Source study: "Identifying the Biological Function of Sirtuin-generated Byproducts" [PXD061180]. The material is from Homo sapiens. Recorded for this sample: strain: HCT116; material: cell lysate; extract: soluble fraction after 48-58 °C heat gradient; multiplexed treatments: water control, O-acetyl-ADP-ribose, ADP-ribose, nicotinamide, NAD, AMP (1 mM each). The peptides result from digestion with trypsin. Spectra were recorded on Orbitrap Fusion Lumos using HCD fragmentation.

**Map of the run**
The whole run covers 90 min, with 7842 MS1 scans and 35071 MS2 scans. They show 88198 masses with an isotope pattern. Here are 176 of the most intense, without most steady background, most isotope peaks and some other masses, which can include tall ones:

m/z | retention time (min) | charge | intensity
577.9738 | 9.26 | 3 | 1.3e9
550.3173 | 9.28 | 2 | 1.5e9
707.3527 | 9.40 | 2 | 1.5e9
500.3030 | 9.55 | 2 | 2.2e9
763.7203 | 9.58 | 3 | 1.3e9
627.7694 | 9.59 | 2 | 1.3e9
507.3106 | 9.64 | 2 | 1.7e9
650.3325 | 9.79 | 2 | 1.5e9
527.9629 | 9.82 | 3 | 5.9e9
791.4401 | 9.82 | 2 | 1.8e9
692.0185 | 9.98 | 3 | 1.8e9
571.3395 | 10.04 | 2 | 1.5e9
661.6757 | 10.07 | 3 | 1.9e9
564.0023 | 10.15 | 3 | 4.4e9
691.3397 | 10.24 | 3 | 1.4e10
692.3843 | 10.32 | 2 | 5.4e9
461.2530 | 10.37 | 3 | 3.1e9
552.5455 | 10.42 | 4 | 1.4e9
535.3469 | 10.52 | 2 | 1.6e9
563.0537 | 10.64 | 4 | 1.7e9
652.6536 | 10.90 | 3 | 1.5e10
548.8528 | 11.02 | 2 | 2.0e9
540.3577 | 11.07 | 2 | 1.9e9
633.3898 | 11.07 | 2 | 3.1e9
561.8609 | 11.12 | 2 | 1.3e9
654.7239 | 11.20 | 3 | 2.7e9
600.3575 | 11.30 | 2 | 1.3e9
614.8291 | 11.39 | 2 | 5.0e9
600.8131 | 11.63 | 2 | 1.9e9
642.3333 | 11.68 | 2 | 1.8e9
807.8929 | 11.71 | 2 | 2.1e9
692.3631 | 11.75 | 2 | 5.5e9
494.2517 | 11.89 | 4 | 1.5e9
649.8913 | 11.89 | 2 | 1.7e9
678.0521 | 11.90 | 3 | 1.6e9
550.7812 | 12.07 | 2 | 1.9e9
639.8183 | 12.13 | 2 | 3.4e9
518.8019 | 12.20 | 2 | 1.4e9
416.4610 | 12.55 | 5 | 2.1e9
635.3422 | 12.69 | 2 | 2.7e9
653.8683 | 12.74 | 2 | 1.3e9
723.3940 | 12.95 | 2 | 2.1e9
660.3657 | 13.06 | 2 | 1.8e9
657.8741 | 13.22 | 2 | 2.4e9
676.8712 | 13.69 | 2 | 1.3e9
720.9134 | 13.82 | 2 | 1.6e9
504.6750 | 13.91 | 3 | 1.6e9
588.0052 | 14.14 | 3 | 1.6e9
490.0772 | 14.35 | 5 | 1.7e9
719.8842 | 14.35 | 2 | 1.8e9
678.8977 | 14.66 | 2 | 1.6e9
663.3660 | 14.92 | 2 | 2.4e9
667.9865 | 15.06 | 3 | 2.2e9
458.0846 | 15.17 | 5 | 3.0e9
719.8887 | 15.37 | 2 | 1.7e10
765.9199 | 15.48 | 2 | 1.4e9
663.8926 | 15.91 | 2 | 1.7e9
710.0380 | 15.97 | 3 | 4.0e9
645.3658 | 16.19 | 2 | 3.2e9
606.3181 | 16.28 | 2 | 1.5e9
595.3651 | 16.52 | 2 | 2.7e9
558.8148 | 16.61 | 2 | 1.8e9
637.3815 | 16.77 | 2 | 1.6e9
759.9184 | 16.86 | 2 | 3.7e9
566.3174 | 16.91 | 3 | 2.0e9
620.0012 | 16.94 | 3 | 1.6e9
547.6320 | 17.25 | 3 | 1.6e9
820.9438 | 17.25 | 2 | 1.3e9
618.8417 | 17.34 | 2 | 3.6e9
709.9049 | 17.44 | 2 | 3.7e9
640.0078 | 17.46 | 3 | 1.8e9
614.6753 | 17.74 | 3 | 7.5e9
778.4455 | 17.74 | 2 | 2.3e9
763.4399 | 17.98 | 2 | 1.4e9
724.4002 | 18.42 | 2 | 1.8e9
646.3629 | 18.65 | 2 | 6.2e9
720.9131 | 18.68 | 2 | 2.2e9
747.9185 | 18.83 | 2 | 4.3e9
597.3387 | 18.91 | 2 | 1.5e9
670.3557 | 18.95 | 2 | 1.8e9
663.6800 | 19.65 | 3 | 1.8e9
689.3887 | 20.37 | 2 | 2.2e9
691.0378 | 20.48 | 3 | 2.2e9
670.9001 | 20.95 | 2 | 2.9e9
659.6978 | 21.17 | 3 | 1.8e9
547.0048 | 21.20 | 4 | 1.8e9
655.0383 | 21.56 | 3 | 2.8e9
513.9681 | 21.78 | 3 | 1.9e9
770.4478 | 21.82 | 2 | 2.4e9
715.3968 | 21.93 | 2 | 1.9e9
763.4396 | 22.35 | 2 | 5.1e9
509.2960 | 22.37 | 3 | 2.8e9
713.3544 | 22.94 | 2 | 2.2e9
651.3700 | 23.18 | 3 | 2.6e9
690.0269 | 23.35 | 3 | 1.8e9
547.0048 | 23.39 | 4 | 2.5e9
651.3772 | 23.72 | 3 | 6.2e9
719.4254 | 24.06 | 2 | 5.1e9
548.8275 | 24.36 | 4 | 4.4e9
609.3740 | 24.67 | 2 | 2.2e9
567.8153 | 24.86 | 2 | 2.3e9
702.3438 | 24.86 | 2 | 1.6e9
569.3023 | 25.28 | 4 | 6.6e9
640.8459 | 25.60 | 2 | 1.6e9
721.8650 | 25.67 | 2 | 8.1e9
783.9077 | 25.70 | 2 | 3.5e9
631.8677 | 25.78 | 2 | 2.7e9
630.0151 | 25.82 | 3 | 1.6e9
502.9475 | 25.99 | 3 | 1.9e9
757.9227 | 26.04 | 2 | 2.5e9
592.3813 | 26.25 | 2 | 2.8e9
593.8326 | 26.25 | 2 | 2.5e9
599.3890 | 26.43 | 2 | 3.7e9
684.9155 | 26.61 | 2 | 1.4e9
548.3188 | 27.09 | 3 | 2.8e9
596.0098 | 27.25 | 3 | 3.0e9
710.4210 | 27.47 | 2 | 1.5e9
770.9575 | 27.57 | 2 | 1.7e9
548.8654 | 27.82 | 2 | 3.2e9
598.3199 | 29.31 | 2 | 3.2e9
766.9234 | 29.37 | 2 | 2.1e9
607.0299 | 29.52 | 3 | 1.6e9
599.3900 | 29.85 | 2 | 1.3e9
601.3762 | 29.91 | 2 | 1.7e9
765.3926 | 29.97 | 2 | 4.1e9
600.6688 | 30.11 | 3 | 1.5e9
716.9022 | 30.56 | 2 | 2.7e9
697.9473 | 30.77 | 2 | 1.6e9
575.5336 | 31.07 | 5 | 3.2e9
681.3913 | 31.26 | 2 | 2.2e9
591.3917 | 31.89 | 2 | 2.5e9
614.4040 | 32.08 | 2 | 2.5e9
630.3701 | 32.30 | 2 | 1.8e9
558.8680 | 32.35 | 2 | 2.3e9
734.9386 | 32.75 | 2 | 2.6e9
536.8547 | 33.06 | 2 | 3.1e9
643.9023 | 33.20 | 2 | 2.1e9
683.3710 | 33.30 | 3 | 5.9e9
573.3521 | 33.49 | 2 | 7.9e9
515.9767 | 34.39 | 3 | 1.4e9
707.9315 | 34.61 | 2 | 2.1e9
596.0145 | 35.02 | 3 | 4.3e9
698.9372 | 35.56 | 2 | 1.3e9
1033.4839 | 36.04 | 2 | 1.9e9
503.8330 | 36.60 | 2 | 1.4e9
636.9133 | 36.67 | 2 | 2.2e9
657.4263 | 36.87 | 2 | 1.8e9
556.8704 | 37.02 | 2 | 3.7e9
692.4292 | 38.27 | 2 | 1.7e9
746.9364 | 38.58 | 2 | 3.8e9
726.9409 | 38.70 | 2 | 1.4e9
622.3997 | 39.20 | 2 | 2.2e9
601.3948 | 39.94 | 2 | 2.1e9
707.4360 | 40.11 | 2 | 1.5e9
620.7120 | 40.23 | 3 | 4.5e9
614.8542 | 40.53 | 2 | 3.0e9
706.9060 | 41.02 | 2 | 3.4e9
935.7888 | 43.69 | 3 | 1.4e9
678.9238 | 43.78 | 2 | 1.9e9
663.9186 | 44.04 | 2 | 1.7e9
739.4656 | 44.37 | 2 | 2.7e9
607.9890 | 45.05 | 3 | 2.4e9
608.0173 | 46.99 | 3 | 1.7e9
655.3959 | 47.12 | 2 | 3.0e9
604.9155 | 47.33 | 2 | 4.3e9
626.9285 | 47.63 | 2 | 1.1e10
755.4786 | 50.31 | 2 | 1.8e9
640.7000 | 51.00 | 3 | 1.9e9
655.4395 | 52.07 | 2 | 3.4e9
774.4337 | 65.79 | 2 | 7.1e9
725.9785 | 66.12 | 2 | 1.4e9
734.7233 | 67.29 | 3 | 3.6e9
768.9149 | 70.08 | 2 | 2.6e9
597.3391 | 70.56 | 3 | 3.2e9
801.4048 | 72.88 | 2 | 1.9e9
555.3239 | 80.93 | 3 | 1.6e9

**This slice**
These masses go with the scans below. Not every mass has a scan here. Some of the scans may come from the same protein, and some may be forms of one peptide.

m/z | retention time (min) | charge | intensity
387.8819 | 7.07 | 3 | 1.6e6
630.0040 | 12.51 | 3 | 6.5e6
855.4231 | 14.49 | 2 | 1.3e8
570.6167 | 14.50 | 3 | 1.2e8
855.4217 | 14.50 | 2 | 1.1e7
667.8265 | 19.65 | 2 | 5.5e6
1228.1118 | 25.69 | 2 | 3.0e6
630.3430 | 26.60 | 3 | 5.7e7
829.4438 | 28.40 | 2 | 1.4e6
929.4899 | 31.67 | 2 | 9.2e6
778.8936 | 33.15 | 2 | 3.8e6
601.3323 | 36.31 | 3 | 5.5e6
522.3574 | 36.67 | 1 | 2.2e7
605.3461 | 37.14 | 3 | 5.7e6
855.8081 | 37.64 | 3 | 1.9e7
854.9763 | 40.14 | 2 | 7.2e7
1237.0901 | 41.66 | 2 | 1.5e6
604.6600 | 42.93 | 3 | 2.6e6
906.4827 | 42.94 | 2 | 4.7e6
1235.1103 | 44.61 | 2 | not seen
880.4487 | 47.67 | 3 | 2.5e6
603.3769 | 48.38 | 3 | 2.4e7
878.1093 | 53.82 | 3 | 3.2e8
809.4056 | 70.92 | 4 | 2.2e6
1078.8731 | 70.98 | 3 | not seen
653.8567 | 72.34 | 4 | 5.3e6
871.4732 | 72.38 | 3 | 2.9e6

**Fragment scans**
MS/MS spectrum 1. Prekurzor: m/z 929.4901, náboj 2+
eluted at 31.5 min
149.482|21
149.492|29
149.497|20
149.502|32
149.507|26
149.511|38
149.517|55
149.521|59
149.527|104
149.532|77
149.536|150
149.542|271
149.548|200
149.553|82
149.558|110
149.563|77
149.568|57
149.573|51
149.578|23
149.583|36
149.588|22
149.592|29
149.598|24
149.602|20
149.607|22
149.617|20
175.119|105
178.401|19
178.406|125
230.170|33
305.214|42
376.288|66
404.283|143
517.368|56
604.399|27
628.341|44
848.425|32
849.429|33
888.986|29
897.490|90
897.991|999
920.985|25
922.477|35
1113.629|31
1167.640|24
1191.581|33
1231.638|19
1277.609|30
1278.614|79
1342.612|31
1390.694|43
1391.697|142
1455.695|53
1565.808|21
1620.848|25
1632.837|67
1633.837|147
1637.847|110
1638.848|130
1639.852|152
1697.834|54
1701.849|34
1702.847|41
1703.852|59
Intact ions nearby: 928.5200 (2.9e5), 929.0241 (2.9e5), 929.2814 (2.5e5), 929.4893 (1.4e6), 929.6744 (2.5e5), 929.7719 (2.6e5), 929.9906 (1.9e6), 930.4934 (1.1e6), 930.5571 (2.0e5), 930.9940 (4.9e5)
Fragment matches:
y1: 175.119
y6: 628.341
b1: 404.283
b2: 517.368
b3: 604.399
y13-CH4SO: 1277.609
y14-CH4SO: 1390.694
a1: 376.288
precursor-CH4SO++: 897.490
tag ion: 305.214
Proposed peptide: [+304.2071]-VLSGGTTM[+15.9949]YPGIADR
P(correct): 0.60
Also possible: none
Source protein: Actin, cytoplasmic 2 (ACTG1, P63261) (or a close relative), if the peptide is right

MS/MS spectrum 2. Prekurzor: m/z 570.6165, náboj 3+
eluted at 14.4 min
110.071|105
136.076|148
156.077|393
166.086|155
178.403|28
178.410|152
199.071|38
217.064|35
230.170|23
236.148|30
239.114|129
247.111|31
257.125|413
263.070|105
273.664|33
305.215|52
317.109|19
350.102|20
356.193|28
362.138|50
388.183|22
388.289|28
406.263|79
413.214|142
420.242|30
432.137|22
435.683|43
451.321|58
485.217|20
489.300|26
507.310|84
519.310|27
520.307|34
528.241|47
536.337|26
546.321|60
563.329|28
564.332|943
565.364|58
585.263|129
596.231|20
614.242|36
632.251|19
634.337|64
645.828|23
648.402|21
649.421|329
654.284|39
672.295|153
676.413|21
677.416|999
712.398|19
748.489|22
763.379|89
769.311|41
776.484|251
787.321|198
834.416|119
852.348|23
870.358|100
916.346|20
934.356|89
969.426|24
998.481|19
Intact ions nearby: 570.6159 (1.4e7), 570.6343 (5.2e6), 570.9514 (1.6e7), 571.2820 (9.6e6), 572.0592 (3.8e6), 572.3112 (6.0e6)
Fragment matches:
y1: 156.077
y2: 257.125
y3: 356.193
y4: 413.214
y5: 528.241
y6: 585.263
y7: 672.295
y8: 787.321
y9: 934.356
b1: 406.263
b2: 507.310
b3: 564.332
b4: 677.416
b5: 776.484
y2-H2O: 239.114
y7-H2O: 654.284
y8-H2O: 769.311
y9-CH4SO: 870.358
y9-H2O: 916.346
y10-CH4SO: 969.426
b2-H2O: 489.300
b3-H2O: 546.321
a3: 536.337
a4: 649.421
a5: 748.489
internal-VM[+15.9949]: 247.111
internal-M[+15.9949]D: 263.070
internal-SGDG: 317.109
internal-M[+15.9949]DS: 350.102
internal-VM[+15.9949]D: 362.138
imm(H): 110.071
tag ion: 305.215
Proposed peptide: [+304.2071]-TTGIVM[+15.9949]DSGDGVTH
P(correct): 0.99
Also possible: none
Source protein: Actin, cytoplasmic 2 (ACTG1, P63261) (or a close relative)

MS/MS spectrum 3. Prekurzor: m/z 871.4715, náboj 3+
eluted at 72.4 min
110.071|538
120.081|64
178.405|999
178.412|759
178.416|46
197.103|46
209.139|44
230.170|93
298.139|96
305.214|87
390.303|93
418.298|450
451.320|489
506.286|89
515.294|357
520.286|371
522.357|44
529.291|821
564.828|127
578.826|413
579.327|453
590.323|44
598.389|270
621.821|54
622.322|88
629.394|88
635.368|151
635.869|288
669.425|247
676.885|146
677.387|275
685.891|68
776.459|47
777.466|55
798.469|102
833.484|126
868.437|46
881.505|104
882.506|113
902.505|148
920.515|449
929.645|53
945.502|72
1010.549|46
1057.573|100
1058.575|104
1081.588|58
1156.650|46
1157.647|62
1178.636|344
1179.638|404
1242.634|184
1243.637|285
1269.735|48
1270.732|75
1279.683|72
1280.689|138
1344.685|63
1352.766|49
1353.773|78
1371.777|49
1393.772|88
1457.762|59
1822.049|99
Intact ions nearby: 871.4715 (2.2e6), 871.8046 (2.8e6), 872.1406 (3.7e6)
Fragment matches:
y1: 451.320
y2: 598.389
y3: 669.425
y4: 798.469
y5: 945.502
y8: 1242.634
y8++: 621.821
b1: 418.298
b3: 629.394
b4: 776.459
b5: 833.484
b6: 920.515
b7: 1057.573
b7++: 529.291
b8: 1156.650
b8++: 578.826
b9: 1269.735
b9++: 635.368
b10++: 685.891
y5-CH4SO: 881.505
y6-CH4SO: 1010.549
y7-CH4SO: 1081.588
y8-CH4SO: 1178.636
y9-CH4SO: 1279.683
b6-H2O: 902.505
b7-H2O++: 520.286
b10-H2O: 1352.766
b10-H2O++: 676.885
a1: 390.303
internal-PAE: 298.139
imm(H): 110.071
imm(F): 120.081
tag ion: 305.214
b8++ isotope: 579.327
y5-CH4SO isotope: 882.506
b7 isotope: 1058.575
b8 isotope: 1157.647
y8-CH4SO isotope: 1179.638
b9 isotope: 1270.732
b10-H2O isotope: 1353.773
Proposed peptide: [+304.2071]-LPNFGSHVLTPAEM[+15.9949]EAFK[+304.2071]
P(correct): 0.99
Also possible: none
Source protein: GTPase-activating protein and VPS9 domain-containing protein 1 (GAPVD1, Q14C86)

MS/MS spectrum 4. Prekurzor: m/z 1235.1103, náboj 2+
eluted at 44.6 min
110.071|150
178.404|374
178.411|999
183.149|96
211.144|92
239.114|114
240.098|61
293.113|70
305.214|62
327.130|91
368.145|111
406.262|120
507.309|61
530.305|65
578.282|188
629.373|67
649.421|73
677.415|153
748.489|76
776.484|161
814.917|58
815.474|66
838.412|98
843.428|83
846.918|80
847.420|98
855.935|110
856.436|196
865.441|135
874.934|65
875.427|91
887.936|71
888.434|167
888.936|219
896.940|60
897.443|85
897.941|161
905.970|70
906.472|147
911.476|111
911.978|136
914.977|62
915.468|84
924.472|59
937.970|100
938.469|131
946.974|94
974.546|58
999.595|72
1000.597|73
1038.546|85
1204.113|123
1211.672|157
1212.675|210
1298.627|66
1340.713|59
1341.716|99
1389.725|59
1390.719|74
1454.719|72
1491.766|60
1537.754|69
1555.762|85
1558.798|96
Relative to scan 2, the neutral mass is about 759.38 Da heavier. Shared peaks include scan 2's b1, b2, b4 and b5.
Fragment matches:
y3: 368.145
y5: 578.282
b1: 406.262
b2: 507.309
b4: 677.415
b5: 776.484
b7: 1038.546
b15++: 896.940
y8-H2O: 897.443
b7-CH4SO: 974.546
b12-CH4SO: 1389.725
b15-H2O++: 887.936
a4: 649.421
a5: 748.489
imm(H): 110.071
tag ion: 305.214
b12-CH4SO isotope: 1390.719
Proposed peptide: [+304.2071]-TTGIVM[+15.9949]DSGDGVTHTVPIYEG
P(correct): 0.90
Also possible: none
Source protein: Actin, cytoplasmic 2 (ACTG1, P63261) (or a close relative)

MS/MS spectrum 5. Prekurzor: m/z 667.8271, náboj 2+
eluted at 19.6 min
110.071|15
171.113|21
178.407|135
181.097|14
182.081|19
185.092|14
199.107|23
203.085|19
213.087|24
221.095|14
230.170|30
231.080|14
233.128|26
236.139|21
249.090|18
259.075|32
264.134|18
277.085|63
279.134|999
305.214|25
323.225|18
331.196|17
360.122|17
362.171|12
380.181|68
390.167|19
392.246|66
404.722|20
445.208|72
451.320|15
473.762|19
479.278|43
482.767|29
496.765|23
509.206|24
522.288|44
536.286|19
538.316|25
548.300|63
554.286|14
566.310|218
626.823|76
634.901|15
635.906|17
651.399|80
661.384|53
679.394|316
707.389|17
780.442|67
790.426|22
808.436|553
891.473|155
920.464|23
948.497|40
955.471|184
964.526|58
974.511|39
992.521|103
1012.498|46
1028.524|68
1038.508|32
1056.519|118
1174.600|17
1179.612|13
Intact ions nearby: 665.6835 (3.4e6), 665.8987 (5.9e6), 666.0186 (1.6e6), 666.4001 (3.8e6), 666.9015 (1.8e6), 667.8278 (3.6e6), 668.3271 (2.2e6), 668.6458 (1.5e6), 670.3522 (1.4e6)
Fragment matches:
y1: 182.081
y2: 279.134
y3: 380.181
b1: 392.246
b2: 479.278
b3: 566.310
b4: 679.394
b5: 808.436
b6: 955.471
b7: 1056.519
y3-H2O: 362.171
y4-H2O: 509.206
b3-H2O: 548.300
b4-H2O: 661.384
b5-H2O: 790.426
b6-CH4SO: 891.473
b7-CH4SO: 992.521
b7-H2O: 1038.508
a3: 538.316
a4: 651.399
a5: 780.442
a7: 1028.524
internal-TP-CO: 171.113
internal-TP-H2O: 181.097
internal-TP: 199.107
internal-M[+15.9949]T-CO: 221.095
internal-M[+15.9949]T-H2O: 231.080
internal-M[+15.9949]T: 249.090
internal-EM[+15.9949]-H2O: 259.075
internal-EM[+15.9949]: 277.085
internal-LEM[+15.9949]: 390.167
tag ion: 305.214
Proposed peptide: [+304.2071]-SSSLEM[+15.9949]TPY
P(correct): 0.99
Also possible: none
Source protein: GTPase-activating protein and VPS9 domain-containing protein 1 (GAPVD1, Q14C86)

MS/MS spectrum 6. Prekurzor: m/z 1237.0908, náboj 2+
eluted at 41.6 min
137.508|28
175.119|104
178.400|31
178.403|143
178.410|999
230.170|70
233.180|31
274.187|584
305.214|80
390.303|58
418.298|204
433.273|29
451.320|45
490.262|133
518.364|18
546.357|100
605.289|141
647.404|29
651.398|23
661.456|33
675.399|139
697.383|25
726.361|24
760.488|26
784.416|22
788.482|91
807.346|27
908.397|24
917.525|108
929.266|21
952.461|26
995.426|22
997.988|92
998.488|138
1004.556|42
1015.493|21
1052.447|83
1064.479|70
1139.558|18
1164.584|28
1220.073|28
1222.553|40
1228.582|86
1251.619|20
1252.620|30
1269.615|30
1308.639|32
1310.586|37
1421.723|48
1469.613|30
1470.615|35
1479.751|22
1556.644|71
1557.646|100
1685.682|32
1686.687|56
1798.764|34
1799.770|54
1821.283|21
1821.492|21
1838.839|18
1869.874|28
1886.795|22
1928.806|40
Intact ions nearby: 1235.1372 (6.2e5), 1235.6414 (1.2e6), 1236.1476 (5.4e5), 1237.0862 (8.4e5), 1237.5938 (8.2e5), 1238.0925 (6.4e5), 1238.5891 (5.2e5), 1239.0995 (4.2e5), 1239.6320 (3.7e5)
Fragment matches:
y1: 175.119
y2: 274.187
y4: 490.262
y5: 605.289
y7: 807.346
y8: 908.397
y9: 995.426
y10: 1052.447
y12: 1222.553
y14: 1469.613
y15: 1556.644
y16: 1685.682
y17: 1798.764
b1: 418.298
b2: 546.357
b3: 675.399
b4: 788.482
b5: 917.525
b6: 1004.556
b7: 1164.584
b8: 1251.619
b9: 1308.639
b10: 1421.723
a1: 390.303
a2: 518.364
a3: 647.404
a4: 760.488
precursor-NH3++: 1228.582
tag ion: 305.214
b8 isotope: 1252.620
y14 isotope: 1470.615
y15 isotope: 1557.646
y16 isotope: 1686.687
y17 isotope: 1799.770
Proposed peptide: [+304.2071]-LQELESC[+57.0215]SGLGSTSDDTDVR
P(correct): 0.99
Also possible: none
Source protein: GTPase-activating protein and VPS9 domain-containing protein 1 (GAPVD1, Q14C86)

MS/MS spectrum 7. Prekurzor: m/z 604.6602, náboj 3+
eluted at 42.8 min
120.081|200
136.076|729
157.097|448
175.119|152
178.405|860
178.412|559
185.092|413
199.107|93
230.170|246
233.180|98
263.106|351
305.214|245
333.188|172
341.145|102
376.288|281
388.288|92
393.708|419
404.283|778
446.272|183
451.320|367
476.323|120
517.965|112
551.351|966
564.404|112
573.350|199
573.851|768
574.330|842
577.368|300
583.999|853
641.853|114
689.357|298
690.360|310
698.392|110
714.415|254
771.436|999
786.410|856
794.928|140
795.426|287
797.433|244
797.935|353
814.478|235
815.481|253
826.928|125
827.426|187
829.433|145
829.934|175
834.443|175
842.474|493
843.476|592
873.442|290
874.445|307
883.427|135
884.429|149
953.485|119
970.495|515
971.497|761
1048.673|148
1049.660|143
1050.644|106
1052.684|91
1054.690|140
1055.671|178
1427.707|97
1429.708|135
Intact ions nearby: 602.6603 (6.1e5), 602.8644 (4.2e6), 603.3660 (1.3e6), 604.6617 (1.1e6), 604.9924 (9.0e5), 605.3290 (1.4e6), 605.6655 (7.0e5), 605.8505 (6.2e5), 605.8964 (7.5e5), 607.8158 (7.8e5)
Fragment matches:
y1: 175.119
y3: 333.188
y4: 446.272
y6: 574.330
y7: 689.357
y8: 786.410
y8++: 393.708
y9: 873.442
y10: 970.495
b1: 404.283
b2: 551.351
b3: 714.415
b4: 771.436
b5: 842.474
a1: 376.288
a5: 814.478
internal-PS-CO: 157.097
internal-PS: 185.092
internal-PDGA: 341.145
imm(F): 120.081
imm(Y): 136.076
tag ion: 305.214
y9 isotope: 874.445
Proposed peptide: [+304.2071]-VFYGAPSPDGALGTR
P(correct): 0.99
Also possible: none
Source protein: Probable inactive tRNA-specific adenosine deaminase-like protein 3 (ADAT3, Q96EY9)

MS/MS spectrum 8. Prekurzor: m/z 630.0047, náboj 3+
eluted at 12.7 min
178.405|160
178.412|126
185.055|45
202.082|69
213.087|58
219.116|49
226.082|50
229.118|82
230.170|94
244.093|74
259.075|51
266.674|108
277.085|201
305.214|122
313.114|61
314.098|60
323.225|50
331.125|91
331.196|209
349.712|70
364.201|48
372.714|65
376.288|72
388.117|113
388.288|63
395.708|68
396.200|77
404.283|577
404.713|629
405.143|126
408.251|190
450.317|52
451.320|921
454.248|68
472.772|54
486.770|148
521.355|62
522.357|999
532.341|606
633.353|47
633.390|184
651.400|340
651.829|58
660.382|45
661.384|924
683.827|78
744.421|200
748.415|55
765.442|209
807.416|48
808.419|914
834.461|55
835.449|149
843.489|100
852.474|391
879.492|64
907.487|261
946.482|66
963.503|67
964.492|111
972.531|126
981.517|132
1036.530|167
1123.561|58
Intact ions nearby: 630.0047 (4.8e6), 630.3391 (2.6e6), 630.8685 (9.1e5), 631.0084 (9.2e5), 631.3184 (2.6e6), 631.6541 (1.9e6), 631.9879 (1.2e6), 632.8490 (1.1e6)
Fragment matches:
y1: 451.320
y2: 522.357
y3: 651.400
y4: 765.442
y5: 852.474
y6: 981.517
b1: 404.283
b2: 532.341
b3: 661.384
b4: 808.419
b5: 907.487
b6: 1036.530
b7: 1123.561
y4-NH3: 748.415
y5-H2O: 834.461
y5-NH3: 835.449
y6-H2O: 963.503
y6-NH3: 964.492
b4-CH4SO: 744.421
b5-CH4SO: 843.489
b6-CH4SO: 972.531
a1: 376.288
a3: 633.390
a5: 879.492
internal-SN: 202.082
internal-NE-H2O: 226.082
internal-VE: 229.118
internal-NE: 244.093
internal-EM[+15.9949]-H2O: 259.075
internal-EM[+15.9949]: 277.085
internal-ESN-H2O: 313.114
internal-ESN: 331.125
internal-QEM[+15.9949]: 405.143
tag ion: 305.214
Proposed peptide: [+304.2071]-VQEM[+15.9949]VESNEAK[+304.2071]
P(correct): 0.99
Also possible: none
Source protein: GTPase-activating protein and VPS9 domain-containing protein 1 (GAPVD1, Q14C86)

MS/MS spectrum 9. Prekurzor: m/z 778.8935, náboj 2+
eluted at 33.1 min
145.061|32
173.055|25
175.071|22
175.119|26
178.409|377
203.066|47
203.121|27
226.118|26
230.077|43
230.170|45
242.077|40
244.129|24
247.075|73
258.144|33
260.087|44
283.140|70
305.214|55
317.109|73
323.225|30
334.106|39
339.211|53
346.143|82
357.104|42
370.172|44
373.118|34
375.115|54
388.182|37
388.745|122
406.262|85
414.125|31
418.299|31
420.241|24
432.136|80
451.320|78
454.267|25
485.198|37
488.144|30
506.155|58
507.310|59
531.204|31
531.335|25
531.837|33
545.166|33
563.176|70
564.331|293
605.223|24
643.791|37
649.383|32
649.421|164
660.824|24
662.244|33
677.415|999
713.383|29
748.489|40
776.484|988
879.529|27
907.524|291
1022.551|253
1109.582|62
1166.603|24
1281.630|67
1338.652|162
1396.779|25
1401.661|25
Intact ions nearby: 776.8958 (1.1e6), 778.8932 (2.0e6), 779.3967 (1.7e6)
Against scan 2, the neutral mass is about 153.06 Da lighter. The peaks in common include that scan's b1, b2, b3, b4 and b5.
Fragment matches:
b1: 406.262
b2: 507.310
b3: 564.331
b4: 677.415
b5: 776.484
b6: 907.524
b7: 1022.551
b8: 1109.582
b9: 1166.603
b10: 1281.630
b11: 1338.652
y3-H2O: 258.144
a4: 649.421
a5: 748.489
a6: 879.529
internal-SG: 145.061
internal-GD: 173.055
internal-DS-CO: 175.071
internal-DS: 203.066
internal-GDG: 230.077
internal-DSG-H2O: 242.077
internal-MD: 247.075
internal-DSG: 260.087
internal-SGDG: 317.109
internal-MDS: 334.106
internal-VMD: 346.143
internal-DSGD: 375.115
tag ion: 305.214
Proposed peptide: [+304.2071]-TTGIVMDSGDGVT
P(correct): 0.99
Also possible: none
Source protein: Actin, cytoplasmic 2 (ACTG1, P63261) (or a close relative)

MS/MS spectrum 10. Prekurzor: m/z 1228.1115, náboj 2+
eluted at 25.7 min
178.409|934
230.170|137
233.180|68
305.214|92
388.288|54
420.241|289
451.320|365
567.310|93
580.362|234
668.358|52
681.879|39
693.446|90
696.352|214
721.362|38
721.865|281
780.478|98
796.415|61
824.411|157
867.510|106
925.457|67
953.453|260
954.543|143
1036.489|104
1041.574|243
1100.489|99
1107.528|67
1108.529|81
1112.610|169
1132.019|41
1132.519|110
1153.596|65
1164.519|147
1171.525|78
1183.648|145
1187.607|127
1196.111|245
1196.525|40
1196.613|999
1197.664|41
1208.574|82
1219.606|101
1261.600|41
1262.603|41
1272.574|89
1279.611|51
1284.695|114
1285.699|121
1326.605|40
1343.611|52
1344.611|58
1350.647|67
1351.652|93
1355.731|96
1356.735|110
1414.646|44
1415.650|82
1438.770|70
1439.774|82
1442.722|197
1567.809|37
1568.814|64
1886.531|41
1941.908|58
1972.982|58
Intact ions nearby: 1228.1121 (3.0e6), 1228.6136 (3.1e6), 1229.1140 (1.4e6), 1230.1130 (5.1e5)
Fragment matches:
y1: 451.320
y2: 580.362
y3: 693.446
y4: 780.478
y5: 867.510
y6: 954.543
y7: 1041.574
y8: 1112.610
y9: 1183.648
y10: 1284.695
y11: 1355.731
b1: 420.241
b2: 567.310
b3: 696.352
b4: 824.411
b5: 953.453
b6: 1100.489
b7: 1171.525
b8: 1272.574
b9: 1343.611
b10: 1414.646
y12-CH4SO: 1438.770
y13-CH4SO: 1567.809
b6-CH4SO: 1036.489
b7-CH4SO: 1107.528
b8-CH4SO: 1208.574
b9-CH4SO: 1279.611
b10-CH4SO: 1350.647
a3: 668.358
a4: 796.415
a5: 925.457
precursor-CH4SO++: 1196.111
precursor-NH3++: 1219.606
tag ion: 305.214
b7-CH4SO isotope: 1108.529
y10 isotope: 1285.699
b9 isotope: 1344.611
b10-CH4SO isotope: 1351.652
y11 isotope: 1356.735
y12-CH4SO isotope: 1439.774
y13-CH4SO isotope: 1568.814
Proposed peptide: [+304.2071]-DFEQEM[+15.9949]ATAASSSSLEK[+304.2071]
P(correct): 0.99
Also possible: none
Source protein: Actin, cytoplasmic 2 (ACTG1, P63261) (or a close relative)

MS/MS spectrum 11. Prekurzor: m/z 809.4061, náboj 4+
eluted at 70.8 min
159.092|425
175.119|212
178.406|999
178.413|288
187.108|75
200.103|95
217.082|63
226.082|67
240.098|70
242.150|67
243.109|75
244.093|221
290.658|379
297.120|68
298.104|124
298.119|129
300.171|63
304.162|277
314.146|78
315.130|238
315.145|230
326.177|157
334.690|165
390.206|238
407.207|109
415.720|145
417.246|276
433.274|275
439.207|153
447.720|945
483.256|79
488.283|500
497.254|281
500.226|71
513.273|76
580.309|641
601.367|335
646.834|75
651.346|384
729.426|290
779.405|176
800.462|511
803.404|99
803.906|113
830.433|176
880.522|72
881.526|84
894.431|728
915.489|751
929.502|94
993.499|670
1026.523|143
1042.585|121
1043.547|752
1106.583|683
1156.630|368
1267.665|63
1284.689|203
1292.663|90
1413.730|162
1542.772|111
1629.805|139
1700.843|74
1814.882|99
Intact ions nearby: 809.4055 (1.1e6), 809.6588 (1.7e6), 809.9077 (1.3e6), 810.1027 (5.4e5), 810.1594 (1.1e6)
Fragment matches:
y1: 175.119
y2: 304.162
y3: 417.246
y4: 488.283
y5: 601.367
y6: 729.426
y7: 800.462
y8: 915.489
y9: 1043.547
y10: 1156.630
y11: 1284.689
y12: 1413.730
y13: 1542.772
y14: 1629.805
y15: 1700.843
y16: 1814.882
b2: 433.274
b3: 580.309
b4: 651.346
b5: 779.405
b6: 894.431
b7: 993.499
b8: 1106.583
b9: 1292.663
y9-NH3: 1026.523
y9-H2O++: 513.273
y11-NH3: 1267.665
b6-CH4SO: 830.433
b7-CH4SO: 929.502
b8-CH4SO: 1042.585
internal-AQ: 200.103
internal-SE: 217.082
internal-QL: 242.150
internal-QN: 243.109
internal-QD: 244.093
internal-IW: 300.171
internal-QNA: 314.146
internal-AQD: 315.130
internal-WQ: 315.145
internal-WQNA: 500.226
imm(W): 159.092
Proposed peptide: [+304.2071]-GAM[+15.9949]AQDVIWQNASEEQLQDAQLAIER
P(correct): 0.99
Also possible: none
Source protein: GTPase-activating protein and VPS9 domain-containing protein 1 (GAPVD1, Q14C86)

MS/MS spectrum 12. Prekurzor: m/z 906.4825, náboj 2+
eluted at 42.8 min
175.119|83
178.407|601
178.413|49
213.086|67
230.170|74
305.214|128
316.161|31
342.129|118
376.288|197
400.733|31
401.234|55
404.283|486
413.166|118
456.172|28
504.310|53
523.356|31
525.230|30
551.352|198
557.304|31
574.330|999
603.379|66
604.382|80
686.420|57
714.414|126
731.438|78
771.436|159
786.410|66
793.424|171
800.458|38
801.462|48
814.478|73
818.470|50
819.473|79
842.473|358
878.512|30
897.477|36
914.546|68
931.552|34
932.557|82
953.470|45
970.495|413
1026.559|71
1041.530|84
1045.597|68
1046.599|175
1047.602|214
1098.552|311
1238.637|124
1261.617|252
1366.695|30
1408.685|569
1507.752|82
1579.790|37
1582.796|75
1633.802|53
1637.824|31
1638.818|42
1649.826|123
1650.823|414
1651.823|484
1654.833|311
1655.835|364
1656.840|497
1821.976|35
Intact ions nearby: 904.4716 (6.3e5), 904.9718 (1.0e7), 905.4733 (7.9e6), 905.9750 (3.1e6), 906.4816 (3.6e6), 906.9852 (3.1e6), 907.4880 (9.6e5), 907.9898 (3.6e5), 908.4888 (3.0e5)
Same neutral mass as scan 7, at another charge and at about the same time. Recurring here: that scan's b2, b3, b4, b5, y1, y6, y8 and y10.
Fragment matches:
y1: 175.119
y6: 574.330
y8: 786.410
y10: 970.495
y11: 1041.530
y12: 1098.552
y13: 1261.617
y14: 1408.685
b1: 404.283
b2: 551.352
b3: 714.414
b4: 771.436
b5: 842.473
b7: 1026.559
b9: 1238.637
b11: 1366.695
y3-NH3: 316.161
y6-NH3: 557.304
y10-NH3: 953.470
a1: 376.288
a2: 523.356
a3: 686.420
a5: 814.478
precursor-H2O++: 897.477
internal-PD: 213.086
internal-PSPDGA: 525.230
tag ion: 305.214
Proposed peptide: [+304.2071]-VFYGAPSPDGALGTR
P(correct): 0.99
Also possible: none
Source protein: Probable inactive tRNA-specific adenosine deaminase-like protein 3 (ADAT3, Q96EY9)

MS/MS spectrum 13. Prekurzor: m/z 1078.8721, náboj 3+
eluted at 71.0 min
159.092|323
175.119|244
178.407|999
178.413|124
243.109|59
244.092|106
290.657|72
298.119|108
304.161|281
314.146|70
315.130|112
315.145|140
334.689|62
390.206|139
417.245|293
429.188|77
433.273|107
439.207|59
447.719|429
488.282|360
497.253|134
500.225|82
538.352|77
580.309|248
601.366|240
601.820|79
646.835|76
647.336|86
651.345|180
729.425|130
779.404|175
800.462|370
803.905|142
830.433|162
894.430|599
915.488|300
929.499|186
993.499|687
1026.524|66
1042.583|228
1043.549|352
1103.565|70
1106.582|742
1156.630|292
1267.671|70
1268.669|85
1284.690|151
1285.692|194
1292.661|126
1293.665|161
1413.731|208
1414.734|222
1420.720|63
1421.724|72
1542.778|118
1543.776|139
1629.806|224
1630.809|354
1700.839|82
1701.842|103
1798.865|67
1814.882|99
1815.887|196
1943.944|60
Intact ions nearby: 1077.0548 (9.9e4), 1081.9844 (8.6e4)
Same neutral mass as scan 11, in a different charge state and at about the same time. Shared peaks include scan 11's y9, y10, y11, y12, y13, y14, y15 and y16.
Fragment matches:
y1: 175.119
y2: 304.161
y3: 417.245
y4: 488.282
y5: 601.366
y6: 729.425
y7: 800.462
y8: 915.488
y9: 1043.549
y10: 1156.630
y11: 1284.690
y12: 1413.731
y13: 1542.778
y14: 1629.806
y15: 1700.839
y16: 1814.882
b2: 433.273
b3: 580.309
b4: 651.345
b5: 779.404
b6: 894.430
b7: 993.499
b8: 1106.582
b9: 1292.661
b10: 1420.720
y9-NH3: 1026.524
y11-NH3: 1267.671
b6-CH4SO: 830.433
b7-CH4SO: 929.499
b8-CH4SO: 1042.583
internal-QN: 243.109
internal-QD: 244.092
internal-QNA: 314.146
internal-AQD: 315.130
internal-WQ: 315.145
internal-WQN: 429.188
internal-WQNA: 500.225
imm(W): 159.092
y11-NH3 isotope: 1268.669
y11 isotope: 1285.692
b9 isotope: 1293.665
y12 isotope: 1414.734
b10 isotope: 1421.724
y13 isotope: 1543.776
y14 isotope: 1630.809
y15 isotope: 1701.842
y16 isotope: 1815.887
Proposed peptide: [+304.2071]-GAM[+15.9949]AQDVIWQNASEEQLQDAQLAIER
P(correct): 0.99
Also possible: none
Source protein: GTPase-activating protein and VPS9 domain-containing protein 1 (GAPVD1, Q14C86)

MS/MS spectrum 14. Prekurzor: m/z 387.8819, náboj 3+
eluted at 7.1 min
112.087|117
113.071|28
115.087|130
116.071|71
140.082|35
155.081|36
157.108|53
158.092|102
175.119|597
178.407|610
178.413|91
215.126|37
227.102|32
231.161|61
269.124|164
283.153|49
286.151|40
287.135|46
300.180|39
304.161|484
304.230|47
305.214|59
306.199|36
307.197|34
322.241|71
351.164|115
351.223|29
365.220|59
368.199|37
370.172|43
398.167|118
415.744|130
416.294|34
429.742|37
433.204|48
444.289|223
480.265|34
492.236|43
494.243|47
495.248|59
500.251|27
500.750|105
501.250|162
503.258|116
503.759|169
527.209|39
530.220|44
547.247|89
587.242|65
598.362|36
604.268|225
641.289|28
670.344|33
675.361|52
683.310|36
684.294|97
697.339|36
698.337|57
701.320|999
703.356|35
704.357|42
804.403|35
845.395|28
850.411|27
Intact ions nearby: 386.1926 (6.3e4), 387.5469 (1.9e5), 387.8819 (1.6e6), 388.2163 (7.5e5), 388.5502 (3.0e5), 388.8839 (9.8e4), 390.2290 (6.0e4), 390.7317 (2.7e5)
Fragment matches:
y1: 175.119
y2: 304.161
y3: 433.204
y4: 547.247
y5: 604.268
y6: 701.320
y6++: 351.164
b1++: 231.161
b4++: 365.220
b5++: 429.742
y1-H2O: 157.108
y1-NH3: 158.092
y2-H2O: 286.151
y2-NH3: 287.135
y4-NH3: 530.220
y5-NH3: 587.242
y6-H2O: 683.310
y6-NH3: 684.294
b3-NH3: 598.362
internal-PG: 155.081
internal-PGN: 269.124
internal-PGNE: 398.167
internal-PGNEE: 527.209
imm(R-NH3): 112.087
tag ion: 305.214
Proposed peptide: [+304.2071]-RPGNEER
P(correct): 0.99
Also possible: none
Source protein: GTPase-activating protein and VPS9 domain-containing protein 1 (GAPVD1, Q14C86)

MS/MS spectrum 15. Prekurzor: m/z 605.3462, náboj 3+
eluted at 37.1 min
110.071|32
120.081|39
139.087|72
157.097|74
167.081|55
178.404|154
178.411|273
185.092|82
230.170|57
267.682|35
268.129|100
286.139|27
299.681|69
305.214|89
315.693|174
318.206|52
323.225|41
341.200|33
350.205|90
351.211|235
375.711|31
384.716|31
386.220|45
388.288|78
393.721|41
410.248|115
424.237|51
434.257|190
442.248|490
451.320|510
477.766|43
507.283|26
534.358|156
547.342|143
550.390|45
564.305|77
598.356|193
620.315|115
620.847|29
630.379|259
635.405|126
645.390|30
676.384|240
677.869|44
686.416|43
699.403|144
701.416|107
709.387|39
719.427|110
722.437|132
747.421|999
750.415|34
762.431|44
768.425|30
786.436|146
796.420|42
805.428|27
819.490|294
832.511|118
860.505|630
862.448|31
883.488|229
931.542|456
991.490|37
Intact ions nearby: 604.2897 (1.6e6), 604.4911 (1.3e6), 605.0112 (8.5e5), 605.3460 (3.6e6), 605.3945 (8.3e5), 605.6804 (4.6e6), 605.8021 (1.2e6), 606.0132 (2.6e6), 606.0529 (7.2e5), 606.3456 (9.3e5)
Fragment matches:
y1: 451.320
y2: 598.356
y2++: 299.681
y3: 699.403
y3++: 350.205
y4: 786.436
y4++: 393.721
y5: 883.488
y5++: 442.248
y6++: 477.766
b1: 434.257
b2: 547.342
b3: 676.384
b4: 747.421
b5: 860.505
b6: 931.542
y2-CH4SO: 534.358
y2-CH4SO++: 267.682
y3-CH4SO: 635.405
y3-CH4SO++: 318.206
y3-H2O++: 341.200
y4-CH4SO: 722.437
y4-H2O: 768.425
y4-H2O++: 384.716
y5-CH4SO: 819.490
y5-CH4SO++: 410.248
a4: 719.427
a5: 832.511
internal-PS-CO: 157.097
internal-PS-H2O: 167.081
internal-PS: 185.092
internal-PST-H2O: 268.129
internal-PST: 286.139
tag ion: 305.214
Proposed peptide: [+304.2071]-EIT[+27.9949]ALAPSTM[+15.9949]K[+304.2071]
P(correct): 0.80
Also possible: none
Source protein: Actin, cytoplasmic 2 (ACTG1, P63261) (or a close relative), if the peptide is right

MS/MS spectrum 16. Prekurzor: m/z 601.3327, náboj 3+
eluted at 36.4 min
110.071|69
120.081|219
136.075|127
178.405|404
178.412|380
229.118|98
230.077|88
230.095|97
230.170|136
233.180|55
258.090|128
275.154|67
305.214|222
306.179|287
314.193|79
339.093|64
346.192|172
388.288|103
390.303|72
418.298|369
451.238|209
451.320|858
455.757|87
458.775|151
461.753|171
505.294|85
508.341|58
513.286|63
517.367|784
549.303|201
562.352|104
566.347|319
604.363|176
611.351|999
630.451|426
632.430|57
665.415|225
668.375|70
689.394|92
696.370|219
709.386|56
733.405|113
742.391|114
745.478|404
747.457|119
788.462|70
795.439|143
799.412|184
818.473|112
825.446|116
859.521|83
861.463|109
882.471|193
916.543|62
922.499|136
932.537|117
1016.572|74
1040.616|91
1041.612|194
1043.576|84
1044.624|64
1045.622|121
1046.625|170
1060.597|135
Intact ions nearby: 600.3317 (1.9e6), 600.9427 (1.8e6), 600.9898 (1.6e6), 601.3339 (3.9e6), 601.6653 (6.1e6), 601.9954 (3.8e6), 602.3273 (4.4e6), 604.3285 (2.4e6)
Fragment matches:
y1: 451.320
y2: 611.351
y2++: 306.179
y3: 742.391
y4: 799.412
b1: 418.298
b2: 517.367
b3: 630.451
b4: 745.478
b5: 859.521
b6: 916.543
b8: 1060.597
b8-NH3: 1043.576
a1: 390.303
internal-ID: 229.118
internal-DN: 230.077
tag ion: 305.214
Proposed peptide: [+304.2071]-LVIDNGSGMC[+57.0215]K[+304.2071]
P(correct): 0.99
Also possible: none
Source protein: Actin, cytoplasmic 2 (ACTG1, P63261) (or a close relative)

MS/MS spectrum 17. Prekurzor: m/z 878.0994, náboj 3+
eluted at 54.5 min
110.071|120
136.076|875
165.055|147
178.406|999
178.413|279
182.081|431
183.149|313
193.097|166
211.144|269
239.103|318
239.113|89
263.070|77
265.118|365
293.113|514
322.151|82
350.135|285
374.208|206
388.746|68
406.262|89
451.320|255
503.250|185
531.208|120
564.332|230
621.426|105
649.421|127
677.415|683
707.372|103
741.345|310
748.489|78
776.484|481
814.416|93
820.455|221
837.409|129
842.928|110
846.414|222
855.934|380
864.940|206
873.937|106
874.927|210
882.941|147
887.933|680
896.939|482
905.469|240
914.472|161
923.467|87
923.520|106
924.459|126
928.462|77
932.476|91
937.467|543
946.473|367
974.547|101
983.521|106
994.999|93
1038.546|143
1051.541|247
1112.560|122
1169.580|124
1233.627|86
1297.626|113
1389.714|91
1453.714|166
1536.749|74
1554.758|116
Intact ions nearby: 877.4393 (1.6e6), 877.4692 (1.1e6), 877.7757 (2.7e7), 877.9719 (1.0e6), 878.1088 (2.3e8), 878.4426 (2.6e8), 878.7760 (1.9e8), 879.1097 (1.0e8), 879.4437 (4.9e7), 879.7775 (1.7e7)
Relative to scan 4, this peptide measures about 163.07 Da heavier. Recurring here: that scan's b1, b4, b5, b7 and b15++. Shifted by that mass: scan 4's y3 to 531.208 (y4 here), y5 to 741.345 (y6 here).
Fragment matches:
y1: 182.081
y2: 239.103
y4: 531.208
y6: 741.345
b1: 406.262
b3: 564.332
b4: 677.415
b5: 776.484
b6: 923.520
b7: 1038.546
b10: 1297.626
b12: 1453.714
b13: 1554.758
b14++: 846.414
b15++: 896.939
b16++: 946.473
b17++: 994.999
b18++: 1051.541
y3-H2O: 350.135
b7-CH4SO: 974.547
b10-CH4SO: 1233.627
b12-CH4SO: 1389.714
b13-H2O: 1536.749
b14-H2O++: 837.409
b15-H2O++: 887.933
b16-H2O++: 937.467
a4: 649.421
a5: 748.489
internal-PI-CO: 183.149
internal-PI: 211.144
internal-TH: 239.113
internal-M[+15.9949]D: 263.070
internal-YE-CO: 265.118
internal-YE: 293.113
internal-PIY: 374.208
internal-PIYE: 503.250
imm(H): 110.071
imm(Y): 136.076
Proposed peptide: [+304.2071]-TTGIVM[+15.9949]DSGDGVTHTVPIYEGY
P(correct): 0.99
Also possible: none
Source protein: Actin, cytoplasmic 2 (ACTG1, P63261) (or a close relative)

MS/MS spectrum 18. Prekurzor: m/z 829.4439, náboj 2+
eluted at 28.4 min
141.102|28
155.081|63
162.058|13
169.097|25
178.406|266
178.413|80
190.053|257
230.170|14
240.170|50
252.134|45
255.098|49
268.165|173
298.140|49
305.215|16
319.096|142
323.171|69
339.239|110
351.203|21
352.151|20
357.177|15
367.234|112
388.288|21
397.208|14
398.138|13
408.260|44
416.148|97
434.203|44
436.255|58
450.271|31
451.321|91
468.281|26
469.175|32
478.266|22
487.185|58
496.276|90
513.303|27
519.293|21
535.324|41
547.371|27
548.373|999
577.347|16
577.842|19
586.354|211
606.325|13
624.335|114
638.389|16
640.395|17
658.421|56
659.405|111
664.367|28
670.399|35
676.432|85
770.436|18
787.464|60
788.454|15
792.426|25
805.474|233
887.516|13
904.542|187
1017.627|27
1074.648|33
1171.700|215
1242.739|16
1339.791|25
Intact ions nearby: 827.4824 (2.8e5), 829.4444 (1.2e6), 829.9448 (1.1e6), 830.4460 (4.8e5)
Fragment matches:
y1: 451.321
y2: 548.373
y3: 676.432
y4: 805.474
y5: 904.542
y6: 1017.627
y7: 1074.648
y8: 1171.700
y8++: 586.354
y9: 1242.739
y10: 1339.791
y10++: 670.399
b1: 190.053
b2: 319.096
b3: 416.148
b4: 487.185
y3-H2O: 658.421
y3-NH3: 659.405
y4-H2O: 787.464
y4-NH3: 788.454
y5-NH3: 887.516
y8-H2O++: 577.347
y8-NH3++: 577.842
b2-CH4SO: 255.098
b3-CH4SO: 352.151
b3-H2O: 398.138
b4-H2O: 469.175
a1: 162.058
internal-PA-CO: 141.102
internal-PG: 155.081
internal-PA: 169.097
internal-PGL: 268.165
internal-EPA: 298.140
internal-PAPG: 323.171
internal-VEQ: 357.177
internal-PGLV: 367.234
internal-PAPGL: 436.255
internal-PGLVE: 496.276
internal-PAPGLV: 535.324
internal-PGLVEQ: 624.335
tag ion: 305.215
Proposed peptide: [+42.0106]-M[+15.9949]EPAPGLVEQPK[+304.2071]
P(correct): 0.99
Also possible: none
Source protein: Probable inactive tRNA-specific adenosine deaminase-like protein 3 (ADAT3, Q96EY9)

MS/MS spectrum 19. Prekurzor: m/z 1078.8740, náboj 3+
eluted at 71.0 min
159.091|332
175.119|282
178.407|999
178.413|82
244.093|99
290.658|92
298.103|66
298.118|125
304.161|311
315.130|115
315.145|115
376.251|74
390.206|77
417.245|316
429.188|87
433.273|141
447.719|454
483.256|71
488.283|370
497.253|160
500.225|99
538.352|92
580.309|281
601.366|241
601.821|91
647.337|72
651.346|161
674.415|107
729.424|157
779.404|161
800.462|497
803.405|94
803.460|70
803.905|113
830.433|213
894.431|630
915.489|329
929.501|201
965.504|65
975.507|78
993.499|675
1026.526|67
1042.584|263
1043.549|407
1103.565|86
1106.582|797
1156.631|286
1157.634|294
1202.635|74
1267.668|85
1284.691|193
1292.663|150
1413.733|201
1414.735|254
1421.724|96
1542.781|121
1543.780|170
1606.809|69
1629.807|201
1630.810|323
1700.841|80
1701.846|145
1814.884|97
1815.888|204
Same neutral mass as scan 11, in a different charge state and at about the same time. The peaks in common include scan 11's y9, y10, y11, y12, y13, y14, y15 and y16.
Fragment matches:
y1: 175.119
y2: 304.161
y3: 417.245
y4: 488.283
y5: 601.366
y6: 729.424
y7: 800.462
y8: 915.489
y9: 1043.549
y10: 1156.631
y11: 1284.691
y12: 1413.733
y13: 1542.781
y14: 1629.807
y15: 1700.841
y16: 1814.884
b2: 433.273
b3: 580.309
b4: 651.346
b5: 779.404
b6: 894.431
b7: 993.499
b8: 1106.582
b9: 1292.663
y9-NH3: 1026.526
y11-NH3: 1267.668
b6-CH4SO: 830.433
b7-CH4SO: 929.501
b8-CH4SO: 1042.584
a7: 965.504
internal-QD: 244.093
internal-AQD: 315.130
internal-WQ: 315.145
internal-WQN: 429.188
internal-WQNA: 500.225
imm(W): 159.091
y10 isotope: 1157.634
y12 isotope: 1414.735
y13 isotope: 1543.780
y14 isotope: 1630.810
y15 isotope: 1701.846
y16 isotope: 1815.888
Proposed peptide: [+304.2071]-GAM[+15.9949]AQDVIWQNASEEQLQDAQLAIER
P(correct): 0.99
Also possible: none
Source protein: GTPase-activating protein and VPS9 domain-containing protein 1 (GAPVD1, Q14C86)

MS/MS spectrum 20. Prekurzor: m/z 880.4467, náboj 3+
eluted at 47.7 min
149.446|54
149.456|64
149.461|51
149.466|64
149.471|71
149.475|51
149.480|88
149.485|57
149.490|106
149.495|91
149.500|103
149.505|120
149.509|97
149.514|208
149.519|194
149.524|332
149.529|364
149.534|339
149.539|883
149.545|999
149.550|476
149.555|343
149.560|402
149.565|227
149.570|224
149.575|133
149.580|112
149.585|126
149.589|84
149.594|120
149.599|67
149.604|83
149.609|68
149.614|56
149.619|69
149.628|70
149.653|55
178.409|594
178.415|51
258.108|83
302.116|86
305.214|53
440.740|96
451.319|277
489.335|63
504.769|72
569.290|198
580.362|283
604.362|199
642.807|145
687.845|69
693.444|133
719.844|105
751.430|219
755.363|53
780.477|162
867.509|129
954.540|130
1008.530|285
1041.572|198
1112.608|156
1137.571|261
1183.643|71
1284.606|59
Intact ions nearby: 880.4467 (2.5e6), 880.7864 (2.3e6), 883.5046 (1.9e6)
Against scan 10, the neutral mass is about 184.11 Da heavier. Recurring here: scan 10's y2, y3, y4, y5, y6, y7, y8 and y9. Shifted by that mass: that scan's b1 to 604.362 (b3 here), b2 to 751.430 (b4 here), b4 to 1008.530 (b6 here), b5 to 1137.571 (b7 here), b6 to 1284.606 (b8 here).
Fragment matches:
y1: 451.319
y2: 580.362
y3: 693.444
y4: 780.477
y5: 867.509
y6: 954.540
y7: 1041.572
y8: 1112.608
y9: 1183.643
y18+++: 755.363
b2: 489.335
b3: 604.362
b4: 751.430
b6: 1008.530
b7: 1137.571
b8: 1284.606
tag ion: 305.214
Proposed peptide: [+304.2071]-ALDFEQEM[+15.9949]ATAASSSSLEK[+304.2071]
P(correct): 0.99
Also possible: none
Source protein: Actin, cytoplasmic 2 (ACTG1, P63261) (or a close relative)

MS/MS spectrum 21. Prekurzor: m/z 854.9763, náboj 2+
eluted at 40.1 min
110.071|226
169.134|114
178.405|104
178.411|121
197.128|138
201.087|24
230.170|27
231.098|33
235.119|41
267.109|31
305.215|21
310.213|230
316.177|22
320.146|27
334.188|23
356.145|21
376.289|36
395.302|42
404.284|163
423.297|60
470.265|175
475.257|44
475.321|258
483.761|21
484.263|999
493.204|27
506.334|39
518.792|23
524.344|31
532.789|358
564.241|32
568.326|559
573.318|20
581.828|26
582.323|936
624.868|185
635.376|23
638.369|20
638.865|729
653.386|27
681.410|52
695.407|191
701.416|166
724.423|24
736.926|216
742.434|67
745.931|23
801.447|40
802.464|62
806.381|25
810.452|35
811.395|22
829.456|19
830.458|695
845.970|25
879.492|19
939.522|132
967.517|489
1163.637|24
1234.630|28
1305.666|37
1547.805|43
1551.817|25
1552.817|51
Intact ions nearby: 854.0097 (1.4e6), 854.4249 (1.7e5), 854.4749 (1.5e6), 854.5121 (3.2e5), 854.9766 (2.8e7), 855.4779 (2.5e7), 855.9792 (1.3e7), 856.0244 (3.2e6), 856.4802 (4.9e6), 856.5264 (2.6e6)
Fragment matches:
y3: 320.146
y7: 742.434
y8: 879.492
y11: 1234.630
y12: 1305.666
b1: 404.284
b2: 475.321
b4: 701.416
b5: 830.458
b6: 967.517
b6++: 484.263
b7++: 532.789
b8: 1163.637
b8++: 582.323
b9++: 638.865
b10++: 695.407
b11++: 745.931
b12++: 810.452
y2-H2O: 201.087
y7-H2O: 724.423
b6-H2O++: 475.257
b8-H2O++: 573.318
b11-H2O++: 736.926
b12-H2O++: 801.447
a1: 376.289
a5: 802.464
a6: 939.522
precursor-H2O++: 845.970
internal-PV-CO: 169.134
internal-PV: 197.128
internal-TE: 231.098
internal-HP: 235.119
internal-EH: 267.109
internal-PVL: 310.213
internal-HPV: 334.188
internal-PEE: 356.145
internal-PVLL: 423.297
internal-PEEH: 493.204
internal-PVLLT: 524.344
internal-PVLLTE: 653.386
imm(H): 110.071
tag ion: 305.215
Proposed peptide: [+304.2071]-VAPEEHPVLLTEA
P(correct): 0.99
Also possible: none
Source protein: Actin, cytoplasmic 2 (ACTG1, P63261) (or a close relative)

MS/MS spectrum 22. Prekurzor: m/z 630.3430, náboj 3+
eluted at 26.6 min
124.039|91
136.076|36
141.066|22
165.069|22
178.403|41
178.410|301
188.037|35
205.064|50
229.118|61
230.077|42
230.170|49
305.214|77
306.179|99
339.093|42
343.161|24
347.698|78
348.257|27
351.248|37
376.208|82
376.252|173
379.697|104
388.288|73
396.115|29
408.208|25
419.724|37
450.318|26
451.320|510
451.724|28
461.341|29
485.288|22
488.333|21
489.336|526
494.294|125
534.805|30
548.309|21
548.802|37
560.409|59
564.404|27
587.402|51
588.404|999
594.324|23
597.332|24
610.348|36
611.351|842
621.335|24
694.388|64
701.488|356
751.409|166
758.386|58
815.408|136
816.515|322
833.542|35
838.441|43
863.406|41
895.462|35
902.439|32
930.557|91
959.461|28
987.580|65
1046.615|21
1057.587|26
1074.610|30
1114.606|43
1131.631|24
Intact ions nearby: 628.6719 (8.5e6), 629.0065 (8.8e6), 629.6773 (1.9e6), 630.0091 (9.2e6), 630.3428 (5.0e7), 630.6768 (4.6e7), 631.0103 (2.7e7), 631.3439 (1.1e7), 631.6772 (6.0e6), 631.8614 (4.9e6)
Compared with scan 16, this peptide measures about 87.03 Da heavier. The peaks in common include that scan's y1, y2 and y2++.
Fragment matches:
y1: 451.320
y2: 611.351
y2++: 306.179
y3: 758.386
y3++: 379.697
y4: 815.408
y4++: 408.208
y5: 902.439
y5++: 451.724
y6: 959.461
b1: 376.252
b2: 489.336
b3: 588.404
b4: 701.488
b5: 816.515
b6: 930.557
b7: 987.580
b8: 1074.610
b9: 1131.631
y2-NH3: 594.324
y3-CH4SO: 694.388
y3-CH4SO++: 347.698
y4-CH4SO: 751.409
y4-CH4SO++: 376.208
y5-CH4SO: 838.441
y5-CH4SO++: 419.724
y6-CH4SO: 895.462
b8-NH3: 1057.587
b9-NH3: 1114.606
a1: 348.257
a2: 461.341
a3: 560.409
a8: 1046.615
internal-GM[+15.9949]: 205.064
internal-ID: 229.118
internal-DN: 230.077
internal-IDN: 343.161
tag ion: 305.214
Proposed peptide: [+304.2071]-ALVIDNGSGM[+15.9949]C[+57.0215]K[+304.2071]
P(correct): 0.99
Also possible: none
Source protein: Actin, cytoplasmic 2 (ACTG1, P63261)

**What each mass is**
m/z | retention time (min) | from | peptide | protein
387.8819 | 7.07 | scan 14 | [+304.2071]-RPGNEER | GAPVD1
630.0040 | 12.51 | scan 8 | [+304.2071]-VQEM[+15.9949]VESNEAK[+304.2071] | GAPVD1
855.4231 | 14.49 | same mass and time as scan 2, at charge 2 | [+304.2071]-TTGIVM[+15.9949]DSGDGVTH | ACTG1 (or a close relative)
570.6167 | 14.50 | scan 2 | [+304.2071]-TTGIVM[+15.9949]DSGDGVTH | ACTG1 (or a close relative)
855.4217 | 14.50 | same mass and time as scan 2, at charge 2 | [+304.2071]-TTGIVM[+15.9949]DSGDGVTH | ACTG1 (or a close relative)
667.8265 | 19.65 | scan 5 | [+304.2071]-SSSLEM[+15.9949]TPY | GAPVD1
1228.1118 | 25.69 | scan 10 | [+304.2071]-DFEQEM[+15.9949]ATAASSSSLEK[+304.2071] | ACTG1 (or a close relative)
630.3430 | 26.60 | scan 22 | [+304.2071]-ALVIDNGSGM[+15.9949]C[+57.0215]K[+304.2071] | ACTG1
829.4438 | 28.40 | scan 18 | [+42.0106]-M[+15.9949]EPAPGLVEQPK[+304.2071] | ADAT3
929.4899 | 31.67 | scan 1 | [+304.2071]-VLSGGTTM[+15.9949]YPGIADR (uncertain) | ACTG1 (or a close relative), if the peptide is right
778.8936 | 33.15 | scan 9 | [+304.2071]-TTGIVMDSGDGVT | ACTG1 (or a close relative)
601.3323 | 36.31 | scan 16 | [+304.2071]-LVIDNGSGMC[+57.0215]K[+304.2071] | ACTG1 (or a close relative)
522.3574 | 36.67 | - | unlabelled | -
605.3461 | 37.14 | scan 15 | [+304.2071]-EIT[+27.9949]ALAPSTM[+15.9949]K[+304.2071] (uncertain) | ACTG1 (or a close relative), if the peptide is right
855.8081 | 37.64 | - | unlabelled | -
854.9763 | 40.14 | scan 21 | [+304.2071]-VAPEEHPVLLTEA | ACTG1 (or a close relative)
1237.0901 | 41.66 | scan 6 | [+304.2071]-LQELESC[+57.0215]SGLGSTSDDTDVR | GAPVD1
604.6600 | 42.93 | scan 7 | [+304.2071]-VFYGAPSPDGALGTR | ADAT3
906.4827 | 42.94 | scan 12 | [+304.2071]-VFYGAPSPDGALGTR | ADAT3
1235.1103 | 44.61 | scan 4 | [+304.2071]-TTGIVM[+15.9949]DSGDGVTHTVPIYEG | ACTG1 (or a close relative)
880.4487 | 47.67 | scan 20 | [+304.2071]-ALDFEQEM[+15.9949]ATAASSSSLEK[+304.2071] | ACTG1 (or a close relative)
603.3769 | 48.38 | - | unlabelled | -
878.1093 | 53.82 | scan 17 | [+304.2071]-TTGIVM[+15.9949]DSGDGVTHTVPIYEGY | ACTG1 (or a close relative)
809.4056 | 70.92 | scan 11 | [+304.2071]-GAM[+15.9949]AQDVIWQNASEEQLQDAQLAIER | GAPVD1
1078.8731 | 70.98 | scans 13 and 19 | [+304.2071]-GAM[+15.9949]AQDVIWQNASEEQLQDAQLAIER | GAPVD1
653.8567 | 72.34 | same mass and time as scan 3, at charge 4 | [+304.2071]-LPNFGSHVLTPAEM[+15.9949]EAFK[+304.2071] | GAPVD1
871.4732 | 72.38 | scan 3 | [+304.2071]-LPNFGSHVLTPAEM[+15.9949]EAFK[+304.2071] | GAPVD1

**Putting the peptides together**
- Scans 2, 4, 9, 10, 16, 17, 20, 21 and 22: 9 peptides of Actin, cytoplasmic 2 (ACTG1, P63261). These scans cover residues 7-18, 96-108, 148-169 and 220-238 of its 375 residues. 8 of the peptides could also come from a close relative. Scans 1 and 15 may belong here too.
- Scans 3, 5, 6, 8, 11, 13, 14 and 19: 6 peptides of GTPase-activating protein and VPS9 domain-containing protein 1 (GAPVD1, Q14C86). These scans cover residues 247-257, 452-460, 735-754, 871-888, 921-927 and 1294-1319 of its 1478 residues.
- Scans 7, 12 and 18: 2 peptides of Probable inactive tRNA-specific adenosine deaminase-like protein 3 (ADAT3, Q96EY9). These scans cover residues 1-12 and 306-320 of its 351 residues.